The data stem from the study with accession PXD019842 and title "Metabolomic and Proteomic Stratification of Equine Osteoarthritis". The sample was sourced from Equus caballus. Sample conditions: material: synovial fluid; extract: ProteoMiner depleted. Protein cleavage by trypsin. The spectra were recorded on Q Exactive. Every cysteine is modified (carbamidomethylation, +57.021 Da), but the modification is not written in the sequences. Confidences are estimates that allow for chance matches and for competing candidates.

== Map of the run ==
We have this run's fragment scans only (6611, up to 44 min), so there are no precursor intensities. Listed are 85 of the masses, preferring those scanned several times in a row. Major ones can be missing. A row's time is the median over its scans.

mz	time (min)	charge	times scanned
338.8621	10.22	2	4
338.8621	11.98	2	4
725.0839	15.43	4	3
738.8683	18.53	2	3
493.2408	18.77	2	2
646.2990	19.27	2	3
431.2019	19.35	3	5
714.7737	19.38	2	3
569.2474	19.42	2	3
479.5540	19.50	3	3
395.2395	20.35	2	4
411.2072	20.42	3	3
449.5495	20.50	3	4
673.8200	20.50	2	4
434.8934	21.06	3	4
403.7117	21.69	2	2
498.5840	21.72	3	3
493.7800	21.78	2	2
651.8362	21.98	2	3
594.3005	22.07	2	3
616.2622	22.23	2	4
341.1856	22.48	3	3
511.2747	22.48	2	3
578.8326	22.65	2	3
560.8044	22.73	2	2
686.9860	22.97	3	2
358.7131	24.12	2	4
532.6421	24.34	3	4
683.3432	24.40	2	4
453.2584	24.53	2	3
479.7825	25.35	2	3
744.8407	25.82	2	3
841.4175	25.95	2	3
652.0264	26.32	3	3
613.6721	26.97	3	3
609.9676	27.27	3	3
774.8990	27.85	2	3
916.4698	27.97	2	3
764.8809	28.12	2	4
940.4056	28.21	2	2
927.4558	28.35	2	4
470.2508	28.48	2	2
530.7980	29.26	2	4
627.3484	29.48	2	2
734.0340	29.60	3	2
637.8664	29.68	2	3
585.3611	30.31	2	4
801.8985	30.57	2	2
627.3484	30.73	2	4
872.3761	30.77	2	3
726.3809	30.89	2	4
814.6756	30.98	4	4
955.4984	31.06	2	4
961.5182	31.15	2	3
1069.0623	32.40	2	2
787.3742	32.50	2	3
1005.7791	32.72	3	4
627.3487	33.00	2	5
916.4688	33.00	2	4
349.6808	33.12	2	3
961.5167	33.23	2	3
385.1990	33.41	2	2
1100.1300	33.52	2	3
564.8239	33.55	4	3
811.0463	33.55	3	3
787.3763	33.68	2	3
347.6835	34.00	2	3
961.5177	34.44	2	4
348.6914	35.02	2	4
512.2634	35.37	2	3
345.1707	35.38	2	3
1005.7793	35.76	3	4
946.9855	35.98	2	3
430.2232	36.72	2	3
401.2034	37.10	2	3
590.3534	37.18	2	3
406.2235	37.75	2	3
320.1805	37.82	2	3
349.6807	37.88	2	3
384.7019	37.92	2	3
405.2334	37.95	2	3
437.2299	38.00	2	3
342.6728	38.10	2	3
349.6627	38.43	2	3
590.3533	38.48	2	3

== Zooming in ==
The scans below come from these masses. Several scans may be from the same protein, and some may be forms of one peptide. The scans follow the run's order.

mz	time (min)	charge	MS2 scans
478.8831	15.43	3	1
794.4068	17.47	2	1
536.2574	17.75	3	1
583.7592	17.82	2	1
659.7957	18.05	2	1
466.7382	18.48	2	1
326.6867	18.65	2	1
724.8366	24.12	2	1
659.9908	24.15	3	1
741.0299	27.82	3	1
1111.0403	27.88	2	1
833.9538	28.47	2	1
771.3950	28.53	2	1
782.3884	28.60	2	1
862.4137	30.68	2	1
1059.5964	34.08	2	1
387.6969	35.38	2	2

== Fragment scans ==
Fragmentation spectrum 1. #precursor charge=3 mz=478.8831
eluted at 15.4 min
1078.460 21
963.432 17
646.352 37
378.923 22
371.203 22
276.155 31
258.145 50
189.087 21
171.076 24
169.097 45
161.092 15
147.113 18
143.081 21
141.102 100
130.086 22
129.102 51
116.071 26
Candidate: PASTDSDDVRDEK (secure, 99%)
Assigned peaks: 129.102 y(1)-H2O+ | 130.086 y(1)-NH3+ | 141.102 a(2)+ | 147.113 y(1)+ | 161.092 int ST-CO | 169.097 b(2)+ | 171.076 int ST-H2O | 189.087 int ST | 258.145 y(2)-H2O+ | 276.155 y(2)+ | 371.203 int DVR | 646.352 y(5)+ | 963.432 y(8)+ | 1078.460 y(9)+

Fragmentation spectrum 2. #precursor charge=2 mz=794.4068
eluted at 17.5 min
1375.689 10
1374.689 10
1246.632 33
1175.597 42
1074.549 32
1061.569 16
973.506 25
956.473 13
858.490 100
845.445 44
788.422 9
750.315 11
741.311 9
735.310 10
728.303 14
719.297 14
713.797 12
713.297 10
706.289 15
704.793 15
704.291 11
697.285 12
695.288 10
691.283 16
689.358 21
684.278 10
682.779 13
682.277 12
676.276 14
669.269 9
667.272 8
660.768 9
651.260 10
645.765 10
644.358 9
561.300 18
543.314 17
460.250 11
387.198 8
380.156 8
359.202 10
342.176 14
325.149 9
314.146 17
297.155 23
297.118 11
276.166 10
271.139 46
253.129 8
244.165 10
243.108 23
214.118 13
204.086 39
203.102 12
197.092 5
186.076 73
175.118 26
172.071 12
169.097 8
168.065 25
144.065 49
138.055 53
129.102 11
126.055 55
Candidate: VNGAATTQGVQTTRPS (secure, 99%)
Assigned peaks: 197.092 b(2)-NH3+ | 203.102 y(2)+ | 214.118 b(2)+ | 243.108 int NGA | 253.129 b(3)-H2O+ | 271.139 b(3)+ | 314.146 int NGAA | 325.149 b(4)-NH3+ | 342.176 b(4)+ | 359.202 y(3)+ | 460.250 y(4)+ | 561.300 y(5)+ | 689.358 y(6)+ | 788.422 y(7)+ | 845.445 y(8)+ | 956.473 y(9)-NH3+ | 973.506 y(9)+ | 1074.549 y(10)+ | 1175.597 y(11)+ | 1246.632 y(12)+ | 1374.689 y(14)+ | 1375.689 y(14)+ 13C

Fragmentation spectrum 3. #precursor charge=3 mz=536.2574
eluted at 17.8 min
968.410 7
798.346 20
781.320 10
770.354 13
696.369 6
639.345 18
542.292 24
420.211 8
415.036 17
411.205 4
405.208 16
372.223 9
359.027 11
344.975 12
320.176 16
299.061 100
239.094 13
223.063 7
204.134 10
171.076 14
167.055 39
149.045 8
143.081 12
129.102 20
Candidate: NGERGGP(+15.99)GGP(+15.99)GPP(+15.99)GPAGK (outside chance, 35%)
Assigned peaks: 129.102 y(1)-H2O+ | 204.134 y(2)+ | 320.176 y(7)++ | 372.223 y(4)+ | 405.208 y(9)++ | 542.292 y(6)+ | 639.345 y(7)+ | 696.369 y(8)+ | 770.354 a(9)+ | 781.320 b(9)-NH3+ | 798.346 b(9)+ | 968.410 b(11)+

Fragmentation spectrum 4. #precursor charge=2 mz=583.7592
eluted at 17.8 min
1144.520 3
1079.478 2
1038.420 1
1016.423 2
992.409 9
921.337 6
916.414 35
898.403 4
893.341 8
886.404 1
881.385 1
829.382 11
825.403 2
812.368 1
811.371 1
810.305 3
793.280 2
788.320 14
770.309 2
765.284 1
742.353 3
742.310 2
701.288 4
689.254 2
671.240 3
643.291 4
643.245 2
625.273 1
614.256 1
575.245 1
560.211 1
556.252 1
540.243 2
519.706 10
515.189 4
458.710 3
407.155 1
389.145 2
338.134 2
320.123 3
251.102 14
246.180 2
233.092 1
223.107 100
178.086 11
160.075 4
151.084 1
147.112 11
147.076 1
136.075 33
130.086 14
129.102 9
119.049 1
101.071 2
Candidate: none found

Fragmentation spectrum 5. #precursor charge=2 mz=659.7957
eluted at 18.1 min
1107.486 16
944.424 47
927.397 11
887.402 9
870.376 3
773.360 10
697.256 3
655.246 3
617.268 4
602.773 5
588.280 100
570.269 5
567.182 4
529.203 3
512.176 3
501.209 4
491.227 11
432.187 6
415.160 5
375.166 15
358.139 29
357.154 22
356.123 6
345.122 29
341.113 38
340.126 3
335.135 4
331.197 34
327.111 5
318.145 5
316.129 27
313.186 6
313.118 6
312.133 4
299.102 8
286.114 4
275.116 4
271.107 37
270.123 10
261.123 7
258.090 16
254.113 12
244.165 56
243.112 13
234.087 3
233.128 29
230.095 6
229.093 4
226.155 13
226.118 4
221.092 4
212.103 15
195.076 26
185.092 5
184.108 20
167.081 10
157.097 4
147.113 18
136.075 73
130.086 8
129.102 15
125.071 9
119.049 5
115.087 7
Candidate: NPYGNNAPCSPK (secure, 99%)
Assigned peaks: 129.102 y(1)-H2O+ | 130.086 y(1)-NH3+ | 136.075 imm Y | 147.113 y(1)+ | 157.097 int SP-CO | 167.081 int SP-H2O | 184.108 a(2)+ | 185.092 int SP | 195.076 b(2)-NH3+ | 212.103 b(2)+ | 221.092 int YG | 226.155 y(2)-H2O+ | 229.093 int NN | 230.095 int PC-CO | 233.128 int PY-CO | 244.165 y(2)+ | 258.090 int PC | 261.123 int PY | 286.114 int GNN | 313.186 y(3)-H2O+ | 318.145 int PYG | 327.111 int PCS-H2O | 331.197 y(3)+ | 335.135 int YGN | 345.122 int PCS | 357.154 b(3)-H2O+ | 358.139 b(3)-NH3+ | 375.166 b(3)+ | 415.160 b(4)-NH3+ | 432.187 b(4)+ | 491.227 y(4)+ | 529.203 b(5)-NH3+ | 570.269 y(5)-H2O+ | 588.280 y(5)+ | 602.773 y(11)++ | 617.268 int PYGNNA | 773.360 y(7)+ | 870.376 y(8)-NH3+ | 887.402 y(8)+ | 927.397 y(9)-NH3+ | 944.424 y(9)+ | 1107.486 y(10)+

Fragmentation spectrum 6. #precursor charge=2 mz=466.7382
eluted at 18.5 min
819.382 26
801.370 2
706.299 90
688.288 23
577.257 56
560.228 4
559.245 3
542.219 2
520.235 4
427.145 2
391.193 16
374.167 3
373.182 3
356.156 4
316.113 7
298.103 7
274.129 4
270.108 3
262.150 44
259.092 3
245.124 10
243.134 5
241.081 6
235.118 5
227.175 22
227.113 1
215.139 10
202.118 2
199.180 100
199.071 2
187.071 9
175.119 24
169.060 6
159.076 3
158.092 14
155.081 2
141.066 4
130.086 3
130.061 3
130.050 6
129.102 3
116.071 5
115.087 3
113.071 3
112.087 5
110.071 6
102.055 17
Candidate: LLEGEESR (secure, 99%)
Assigned peaks: 102.055 imm E | 112.087 imm R-NH3 | 158.092 y(1)-NH3+ | 159.076 int EG-CO | 169.060 int EG-H2O | 175.119 y(1)+ | 187.071 int EG | 199.180 a(2)+ | 215.139 int LE-CO | 227.175 b(2)+ | 241.081 int EE-H2O | 243.134 int LE | 245.124 y(2)-NH3+ | 259.092 int EE | 262.150 y(2)+ | 298.103 int EGE-H2O | 316.113 int EGE | 373.182 y(3)-H2O+ | 374.167 y(3)-NH3+ | 391.193 y(3)+ | 520.235 y(4)+ | 559.245 y(5)-H2O+ | 560.228 y(5)-NH3+ | 577.257 y(5)+ | 688.288 y(6)-H2O+ | 706.299 y(6)+ | 801.370 y(7)-H2O+ | 819.382 y(7)+

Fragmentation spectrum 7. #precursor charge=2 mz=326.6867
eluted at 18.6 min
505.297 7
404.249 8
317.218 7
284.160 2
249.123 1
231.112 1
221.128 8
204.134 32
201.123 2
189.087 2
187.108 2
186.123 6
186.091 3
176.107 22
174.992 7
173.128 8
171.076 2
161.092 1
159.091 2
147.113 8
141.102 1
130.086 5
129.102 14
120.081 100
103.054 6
Candidate: no reliable match

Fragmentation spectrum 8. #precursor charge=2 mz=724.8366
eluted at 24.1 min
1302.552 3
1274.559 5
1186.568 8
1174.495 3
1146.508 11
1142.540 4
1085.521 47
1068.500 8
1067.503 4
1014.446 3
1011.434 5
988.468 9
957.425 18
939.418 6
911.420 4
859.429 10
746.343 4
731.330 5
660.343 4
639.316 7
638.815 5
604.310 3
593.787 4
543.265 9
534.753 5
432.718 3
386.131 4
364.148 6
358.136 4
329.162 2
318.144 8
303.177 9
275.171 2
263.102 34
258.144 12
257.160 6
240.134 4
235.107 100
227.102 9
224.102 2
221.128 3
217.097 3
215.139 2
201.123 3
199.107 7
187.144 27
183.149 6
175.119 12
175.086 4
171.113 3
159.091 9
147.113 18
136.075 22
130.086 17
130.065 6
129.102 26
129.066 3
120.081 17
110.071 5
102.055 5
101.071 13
Candidate: no reliable match

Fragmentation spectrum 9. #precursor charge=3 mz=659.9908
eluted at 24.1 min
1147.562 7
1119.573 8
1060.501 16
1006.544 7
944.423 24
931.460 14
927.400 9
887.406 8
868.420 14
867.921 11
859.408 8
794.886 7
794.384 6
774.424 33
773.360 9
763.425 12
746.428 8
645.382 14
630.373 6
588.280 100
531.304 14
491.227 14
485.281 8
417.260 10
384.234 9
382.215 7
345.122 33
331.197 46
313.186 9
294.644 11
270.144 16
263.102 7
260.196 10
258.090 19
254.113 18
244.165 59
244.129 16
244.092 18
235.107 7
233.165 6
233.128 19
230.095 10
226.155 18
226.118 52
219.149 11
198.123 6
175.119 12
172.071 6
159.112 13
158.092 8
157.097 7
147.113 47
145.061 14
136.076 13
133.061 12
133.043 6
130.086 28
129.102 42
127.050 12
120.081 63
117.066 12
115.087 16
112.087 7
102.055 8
Against scan 5, the neutral mass is about 659.37 Da heavier. Recurring here: that scan's y(1)+, y(2)+, y(3)+, y(4)+, y(5)+, y(7)+, y(8)+ and y(9)+.
Candidate: GSVFLRNPYGNNAPCSPK (secure, 99%)
Assigned peaks: 112.087 imm R-NH3 | 117.066 a(2)+ | 120.081 imm F | 127.050 b(2)-H2O+ | 129.102 y(1)-H2O+ | 130.086 y(1)-NH3+ | 133.043 imm C(cam) | 136.076 imm Y | 145.061 b(2)+ | 147.113 y(1)+ | 157.097 y(3)-H2O++ | 172.071 int GN | 226.118 b(3)-H2O+ | 226.155 y(2)-H2O+ | 230.095 int PC-CO | 244.129 b(3)+ | 244.165 y(2)+ | 258.090 int PC | 294.644 y(5)++ | 313.186 y(3)-H2O+ | 331.197 y(3)+ | 345.122 int PCS | 417.260 int FLR | 491.227 y(4)+ | 531.304 int FLRN | 588.280 y(5)+ | 746.428 a(7)+ | 773.360 y(7)+ | 774.424 b(7)+ | 794.384 y(14)++ | 794.886 y(14)++ 13C | 887.406 y(8)+ | 927.400 y(9)-NH3+ | 944.423 y(9)+
Apparently also in the isolation window: NRLTPYADELK (2+, m/z 660.35): 260.196 y(2)+ | 384.234 b(3)+ | 485.281 b(4)+ | 931.460 b(8)+ | 1060.501 b(9)+

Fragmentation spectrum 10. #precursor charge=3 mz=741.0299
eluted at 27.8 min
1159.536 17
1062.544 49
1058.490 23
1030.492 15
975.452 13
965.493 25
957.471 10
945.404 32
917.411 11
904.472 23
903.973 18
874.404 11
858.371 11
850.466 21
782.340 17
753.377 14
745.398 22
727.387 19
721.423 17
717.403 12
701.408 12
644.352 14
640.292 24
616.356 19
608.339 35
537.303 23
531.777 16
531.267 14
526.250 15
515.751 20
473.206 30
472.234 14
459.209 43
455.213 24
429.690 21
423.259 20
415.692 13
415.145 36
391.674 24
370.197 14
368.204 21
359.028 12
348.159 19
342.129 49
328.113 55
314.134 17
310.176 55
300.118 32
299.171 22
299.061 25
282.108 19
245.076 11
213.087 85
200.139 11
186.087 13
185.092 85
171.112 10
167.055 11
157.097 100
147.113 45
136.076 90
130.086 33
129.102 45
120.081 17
Candidate: SPDDPNRYITPDELANLYK (secure, 99%)
Assigned peaks: 129.102 y(1)-H2O+ | 130.086 y(1)-NH3+ | 136.076 imm Y | 147.113 y(1)+ | 157.097 a(2)+ | 185.092 b(2)+ | 186.087 int AN | 213.087 int PD | 245.076 int DE | 282.108 b(3)-H2O+ | 299.171 int LAN | 300.118 b(3)+ | 310.176 y(2)+ | 314.134 int TPD | 328.113 int PDD | 342.129 int PDE | 368.204 int PNR | 391.674 b(7)++ | 415.145 b(4)+ | 423.259 y(3)+ | 455.213 int PDEL | 473.206 b(8)++ | 526.250 int PDELA | 531.267 int PNRY | 531.777 y(9)++ | 537.303 y(4)+ | 608.339 y(5)+ | 640.292 int PDELAN | 644.352 int PNRYI | 721.423 y(6)+ | 745.398 int PNRYIT | 782.340 b(7)+ | 850.466 y(7)+ | 903.973 y(15)++ | 904.472 y(15)++ 13C | 917.411 a(8)+ | 945.404 b(8)+ | 965.493 y(8)+ | 1030.492 a(9)+ | 1058.490 b(9)+ | 1062.544 y(9)+ | 1159.536 b(10)+

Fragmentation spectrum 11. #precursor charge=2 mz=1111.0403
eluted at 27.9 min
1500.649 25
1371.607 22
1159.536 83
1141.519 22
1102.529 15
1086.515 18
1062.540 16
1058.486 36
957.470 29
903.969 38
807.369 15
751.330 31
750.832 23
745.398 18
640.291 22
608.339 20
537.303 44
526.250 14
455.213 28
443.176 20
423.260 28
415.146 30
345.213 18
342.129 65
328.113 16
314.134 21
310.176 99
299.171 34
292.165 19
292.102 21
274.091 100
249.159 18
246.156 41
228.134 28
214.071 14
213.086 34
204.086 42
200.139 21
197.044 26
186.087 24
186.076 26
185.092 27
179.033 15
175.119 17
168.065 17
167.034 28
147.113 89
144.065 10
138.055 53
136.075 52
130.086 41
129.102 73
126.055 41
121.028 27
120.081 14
Same neutral mass as scan 10, at another charge and at about the same time. The peaks in common include scan 10's b(10)+, y(1)+, y(2)+, y(3)+, y(4)+, y(5)+, y(9)+ and y(15)++.
Candidate: SPDDPNRYITPDELANLYK (secure, 99%)
Assigned peaks: 129.102 y(1)-H2O+ | 130.086 y(1)-NH3+ | 136.075 imm Y | 147.113 y(1)+ | 185.092 b(2)+ | 186.087 int AN | 200.139 int NL-CO | 213.086 int PD | 228.134 int NL | 292.165 y(2)-H2O+ | 299.171 int LAN | 310.176 y(2)+ | 314.134 int TPD | 328.113 int PDD | 342.129 int PDE | 415.146 b(4)+ | 423.260 y(3)+ | 443.176 int TPDE | 455.213 int PDEL | 526.250 int PDELA | 537.303 y(4)+ | 608.339 y(5)+ | 640.291 int PDELAN | 745.398 int PNRYIT | 750.832 b(13)++ | 751.330 b(13)++ 13C | 807.369 b(14)++ | 903.969 y(15)++ | 1058.486 b(9)+ | 1062.540 y(9)+ | 1102.529 prec-NH3++ | 1141.519 b(10)-H2O+ | 1159.536 b(10)+ | 1371.607 b(12)+ | 1500.649 b(13)+

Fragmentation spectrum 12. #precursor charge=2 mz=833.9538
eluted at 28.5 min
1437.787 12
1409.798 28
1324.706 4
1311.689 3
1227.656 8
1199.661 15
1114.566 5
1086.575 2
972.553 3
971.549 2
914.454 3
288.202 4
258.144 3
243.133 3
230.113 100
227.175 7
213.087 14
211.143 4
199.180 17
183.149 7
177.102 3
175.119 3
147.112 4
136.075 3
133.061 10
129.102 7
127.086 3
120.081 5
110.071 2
Candidate: LLEGEESRISLPLPN (secure, 99%)
Assigned peaks: 133.061 y(1)+ | 183.149 int LP-CO | 199.180 a(2)+ | 211.143 int LP | 213.087 y(2)-NH3+ | 227.175 b(2)+ | 230.113 y(2)+ | 243.133 int LE | 914.454 b(8)+ | 1086.575 a(10)+ | 1114.566 b(10)+ | 1199.661 a(11)+ | 1227.656 b(11)+ | 1311.689 y(12)+ | 1324.706 b(12)+ | 1409.798 a(13)+ | 1437.787 b(13)+

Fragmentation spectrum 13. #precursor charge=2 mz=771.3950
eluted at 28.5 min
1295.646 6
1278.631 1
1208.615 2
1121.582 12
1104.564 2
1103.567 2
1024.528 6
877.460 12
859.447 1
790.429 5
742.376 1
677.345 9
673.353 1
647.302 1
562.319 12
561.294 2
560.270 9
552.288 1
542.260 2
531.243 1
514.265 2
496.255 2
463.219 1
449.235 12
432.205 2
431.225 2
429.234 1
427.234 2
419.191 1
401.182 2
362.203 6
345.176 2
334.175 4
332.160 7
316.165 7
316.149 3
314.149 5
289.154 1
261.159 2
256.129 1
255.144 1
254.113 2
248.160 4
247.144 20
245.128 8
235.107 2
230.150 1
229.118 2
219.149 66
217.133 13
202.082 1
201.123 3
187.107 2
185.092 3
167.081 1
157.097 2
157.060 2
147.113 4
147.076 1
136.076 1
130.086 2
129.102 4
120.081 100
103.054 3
Candidate: FVSSPFSLDLSNTK (secure, 99%)
Assigned peaks: 120.081 imm F | 129.102 y(1)-H2O+ | 130.086 y(1)-NH3+ | 147.113 y(1)+ | 157.097 int SP-CO | 167.081 int SP-H2O | 185.092 int SP | 187.107 int VS | 201.123 int SL | 202.082 int SN | 217.133 int PF-CO | 219.149 a(2)+ | 229.118 int LD | 230.150 y(2)-H2O+ | 235.107 int FS | 245.128 int PF | 247.144 b(2)+ | 248.160 y(2)+ | 314.149 int SPF-H2O | 316.149 int SLD | 316.165 b(3)-H2O+ | 332.160 int SPF | 334.175 b(3)+ | 345.176 y(3)-NH3+ | 362.203 y(3)+ | 419.191 int SSPF | 429.234 int SLDL | 431.225 y(4)-H2O+ | 432.205 y(4)-NH3+ | 449.235 y(4)+ | 463.219 int FSLD | 552.288 y(10)-H2O++ | 560.270 int PFSLD | 561.294 y(10)++ | 562.319 y(5)+ | 673.353 int PFSLDL | 677.345 y(6)+ | 790.429 y(7)+ | 859.447 y(8)-H2O+ | 877.460 y(8)+ | 1024.528 y(9)+ | 1103.567 y(10)-H2O+ | 1104.564 y(10)-NH3+ | 1121.582 y(10)+ | 1208.615 y(11)+ | 1295.646 y(12)+

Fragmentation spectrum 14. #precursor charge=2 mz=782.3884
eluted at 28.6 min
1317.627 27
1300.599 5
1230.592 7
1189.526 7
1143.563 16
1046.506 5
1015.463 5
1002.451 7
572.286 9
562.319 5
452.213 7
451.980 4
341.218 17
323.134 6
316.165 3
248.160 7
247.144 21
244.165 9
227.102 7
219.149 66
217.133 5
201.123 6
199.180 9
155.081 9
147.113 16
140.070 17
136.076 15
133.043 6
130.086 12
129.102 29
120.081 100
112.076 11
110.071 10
Compared with scan 13, this peptide measures about 21.99 Da heavier. The peaks in common include scan 13's b(2)+, y(1)+, y(2)+ and y(5)+. Shifted by that mass, divided by the ion's charge: that scan's y(9)+ to 1046.506, y(10)+ to 1143.563, y(10)++ to 572.286, y(11)+ to 1230.592, y(12)+ to 1317.627.
Candidate: FVSSPFSLDLSNTK with a sodium ion in place of a proton (+21.982 Da) (unlocalised) (probable, 90%)
Assigned peaks: 120.081 imm F | 129.102 y(1)-H2O+ | 130.086 y(1)-NH3+ | 147.113 y(1)+ | 201.123 int SL | 219.149 a(2)+ | 247.144 b(2)+ | 248.160 y(2)+ | 316.165 b(3)-H2O+ | 562.319 y(5)+ | 572.286 y(10)++ | 1002.451 b(9)+ | 1046.506 y(9)+ | 1143.563 y(10)+ | 1230.592 y(11)+ | 1300.599 y(12)-NH3+ | 1317.627 y(12)+

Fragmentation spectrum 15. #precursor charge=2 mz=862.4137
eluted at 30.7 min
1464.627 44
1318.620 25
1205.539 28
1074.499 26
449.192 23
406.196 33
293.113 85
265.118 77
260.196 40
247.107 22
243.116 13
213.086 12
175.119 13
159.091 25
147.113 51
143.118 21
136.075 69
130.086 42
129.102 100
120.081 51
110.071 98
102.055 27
Candidate: EYLIMGLDGATYDLK + a sodium ion in place of a proton (+21.982 Da) (site open) (uncertain, 40%)
Assigned peaks: 102.055 a(1)+ | 129.102 y(1)-H2O+ | 130.086 y(1)-NH3+ | 136.075 imm Y | 147.113 y(1)+ | 260.196 y(2)+ | 265.118 a(2)+ | 293.113 b(2)+ | 406.196 b(3)+ | 1074.499 y(10)+ | 1205.539 y(11)+ | 1318.620 y(12)+ | 1464.627 b(13)+

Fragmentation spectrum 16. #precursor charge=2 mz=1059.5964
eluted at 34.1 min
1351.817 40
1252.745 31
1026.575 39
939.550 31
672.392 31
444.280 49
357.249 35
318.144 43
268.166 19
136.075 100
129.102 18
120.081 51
Candidate: ATYFGNIVLLSPAVIDSPLK (probable, 90%)
Assigned peaks: 120.081 imm F | 129.102 y(1)-H2O+ | 136.075 imm Y | 268.166 int PAV | 318.144 b(3)-H2O+ | 357.249 y(3)+ | 444.280 y(4)+ | 672.392 y(6)+ | 939.550 y(9)+ | 1026.575 y(10)+ | 1252.745 y(12)+ | 1351.817 y(13)+

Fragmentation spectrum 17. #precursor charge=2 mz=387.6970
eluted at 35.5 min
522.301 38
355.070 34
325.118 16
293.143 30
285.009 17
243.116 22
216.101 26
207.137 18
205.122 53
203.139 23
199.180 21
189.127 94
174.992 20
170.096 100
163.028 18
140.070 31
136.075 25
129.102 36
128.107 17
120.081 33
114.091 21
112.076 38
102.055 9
Candidate: unknown

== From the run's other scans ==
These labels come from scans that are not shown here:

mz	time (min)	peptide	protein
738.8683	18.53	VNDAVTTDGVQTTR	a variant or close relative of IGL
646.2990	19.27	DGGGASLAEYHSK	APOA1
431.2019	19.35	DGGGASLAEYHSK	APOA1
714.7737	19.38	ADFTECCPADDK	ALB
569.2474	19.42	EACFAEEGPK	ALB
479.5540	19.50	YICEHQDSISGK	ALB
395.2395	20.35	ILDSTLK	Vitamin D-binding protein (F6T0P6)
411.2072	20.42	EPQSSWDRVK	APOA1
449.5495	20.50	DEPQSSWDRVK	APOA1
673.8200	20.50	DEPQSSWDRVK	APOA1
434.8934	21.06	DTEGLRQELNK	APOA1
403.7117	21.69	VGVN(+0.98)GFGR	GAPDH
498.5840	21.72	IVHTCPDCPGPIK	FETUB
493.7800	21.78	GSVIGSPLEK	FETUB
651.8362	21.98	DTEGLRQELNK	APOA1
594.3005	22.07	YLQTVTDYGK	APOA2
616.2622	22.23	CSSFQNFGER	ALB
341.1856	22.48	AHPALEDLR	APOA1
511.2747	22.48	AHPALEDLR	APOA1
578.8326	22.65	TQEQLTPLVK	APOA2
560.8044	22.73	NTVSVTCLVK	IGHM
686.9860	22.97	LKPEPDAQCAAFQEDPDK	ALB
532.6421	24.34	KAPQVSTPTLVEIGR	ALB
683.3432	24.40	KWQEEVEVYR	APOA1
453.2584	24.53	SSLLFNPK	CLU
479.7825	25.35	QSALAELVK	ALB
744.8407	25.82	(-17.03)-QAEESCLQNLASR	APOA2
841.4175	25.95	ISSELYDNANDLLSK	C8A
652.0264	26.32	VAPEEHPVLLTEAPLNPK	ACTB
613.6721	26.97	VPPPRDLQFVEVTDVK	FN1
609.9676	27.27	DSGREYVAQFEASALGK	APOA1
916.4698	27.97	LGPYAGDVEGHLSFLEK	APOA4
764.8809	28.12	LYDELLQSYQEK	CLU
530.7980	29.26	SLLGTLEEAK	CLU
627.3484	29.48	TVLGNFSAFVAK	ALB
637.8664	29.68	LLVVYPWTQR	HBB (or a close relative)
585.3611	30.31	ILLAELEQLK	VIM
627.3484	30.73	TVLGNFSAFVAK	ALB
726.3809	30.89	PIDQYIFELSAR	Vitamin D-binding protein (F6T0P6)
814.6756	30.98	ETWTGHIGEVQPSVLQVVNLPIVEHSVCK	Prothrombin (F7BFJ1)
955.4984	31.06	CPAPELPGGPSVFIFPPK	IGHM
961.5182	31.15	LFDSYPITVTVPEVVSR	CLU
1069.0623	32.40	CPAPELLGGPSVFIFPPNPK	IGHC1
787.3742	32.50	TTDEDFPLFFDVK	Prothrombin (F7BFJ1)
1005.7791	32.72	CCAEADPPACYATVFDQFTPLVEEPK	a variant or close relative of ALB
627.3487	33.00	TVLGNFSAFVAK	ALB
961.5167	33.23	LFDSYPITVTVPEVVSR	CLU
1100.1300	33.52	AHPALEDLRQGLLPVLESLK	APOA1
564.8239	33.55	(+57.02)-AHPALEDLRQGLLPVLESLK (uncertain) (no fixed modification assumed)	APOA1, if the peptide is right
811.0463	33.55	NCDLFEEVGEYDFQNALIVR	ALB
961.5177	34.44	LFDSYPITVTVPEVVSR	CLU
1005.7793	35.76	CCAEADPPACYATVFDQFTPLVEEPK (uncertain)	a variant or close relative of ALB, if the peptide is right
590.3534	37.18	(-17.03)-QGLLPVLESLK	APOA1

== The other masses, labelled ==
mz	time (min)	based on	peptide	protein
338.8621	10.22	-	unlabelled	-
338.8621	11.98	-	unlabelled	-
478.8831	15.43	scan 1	PASTDSDDVRDEK	G6PD
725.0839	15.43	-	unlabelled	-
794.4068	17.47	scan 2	VNGAATTQGVQTTRPS	a variant or close relative of IGL
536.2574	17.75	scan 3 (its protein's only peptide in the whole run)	NGERGGP(+15.99)GGP(+15.99)GPP(+15.99)GPAGK (only a guess)	COL3A1, if the peptide is right (rests on one peptide)
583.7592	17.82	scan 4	unlabelled	-
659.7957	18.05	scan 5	NPYGNNAPCSPK	C4a anaphylatoxin (A0A9L0R7H5)
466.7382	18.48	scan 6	LLEGEESR	VIM
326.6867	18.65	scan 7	unlabelled	-
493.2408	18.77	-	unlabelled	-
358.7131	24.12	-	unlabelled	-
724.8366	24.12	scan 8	unlabelled	-
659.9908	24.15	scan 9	GSVFLRNPYGNNAPCSPK	C4a anaphylatoxin (A0A9L0R7H5)
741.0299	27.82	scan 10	SPDDPNRYITPDELANLYK	ENO1
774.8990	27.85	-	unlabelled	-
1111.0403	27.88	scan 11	SPDDPNRYITPDELANLYK	ENO1
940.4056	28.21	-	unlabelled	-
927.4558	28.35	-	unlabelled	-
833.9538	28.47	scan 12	LLEGEESRISLPLPN	VIM
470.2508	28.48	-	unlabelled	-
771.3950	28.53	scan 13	FVSSPFSLDLSNTK	C4a anaphylatoxin (A0A9L0R7H5)
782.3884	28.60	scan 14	FVSSPFSLDLSNTK and a sodium ion in place of a proton (+21.982 Da), position not fixed by the fragments	C4a anaphylatoxin (A0A9L0R7H5)
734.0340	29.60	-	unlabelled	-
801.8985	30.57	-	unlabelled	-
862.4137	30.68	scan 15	EYLIMGLDGATYDLK, carrying a sodium ion in place of a proton (+21.982 Da) at an undetermined site (only a guess)	C4a anaphylatoxin (A0A9L0R7H5), if the peptide is right
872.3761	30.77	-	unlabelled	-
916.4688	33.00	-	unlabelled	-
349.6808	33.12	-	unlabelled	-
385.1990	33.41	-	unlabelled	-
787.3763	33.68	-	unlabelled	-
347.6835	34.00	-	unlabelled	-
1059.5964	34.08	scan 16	ATYFGNIVLLSPAVIDSPLK	PLTP
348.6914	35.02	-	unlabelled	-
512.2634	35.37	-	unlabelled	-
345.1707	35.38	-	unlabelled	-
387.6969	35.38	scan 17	unlabelled	-
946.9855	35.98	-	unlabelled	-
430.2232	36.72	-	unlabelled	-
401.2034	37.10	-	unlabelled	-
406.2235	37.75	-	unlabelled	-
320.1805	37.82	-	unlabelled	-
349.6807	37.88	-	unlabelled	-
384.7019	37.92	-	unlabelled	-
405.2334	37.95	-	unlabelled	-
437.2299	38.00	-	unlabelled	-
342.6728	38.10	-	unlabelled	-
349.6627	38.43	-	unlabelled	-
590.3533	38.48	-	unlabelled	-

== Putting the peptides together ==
- Scans 5, 9, 13 and 14: 3 peptides of C4a anaphylatoxin (LOC100059239, A0A9L0R7H5). These scans cover residues 54-71 and 362-375 of its 1744 residues. Scan 15 may belong here too.
- Scans 6 and 12: 2 peptides of Vimentin (VIM, F7B5C4). These scans cover residues 403-417 of its 471 residues.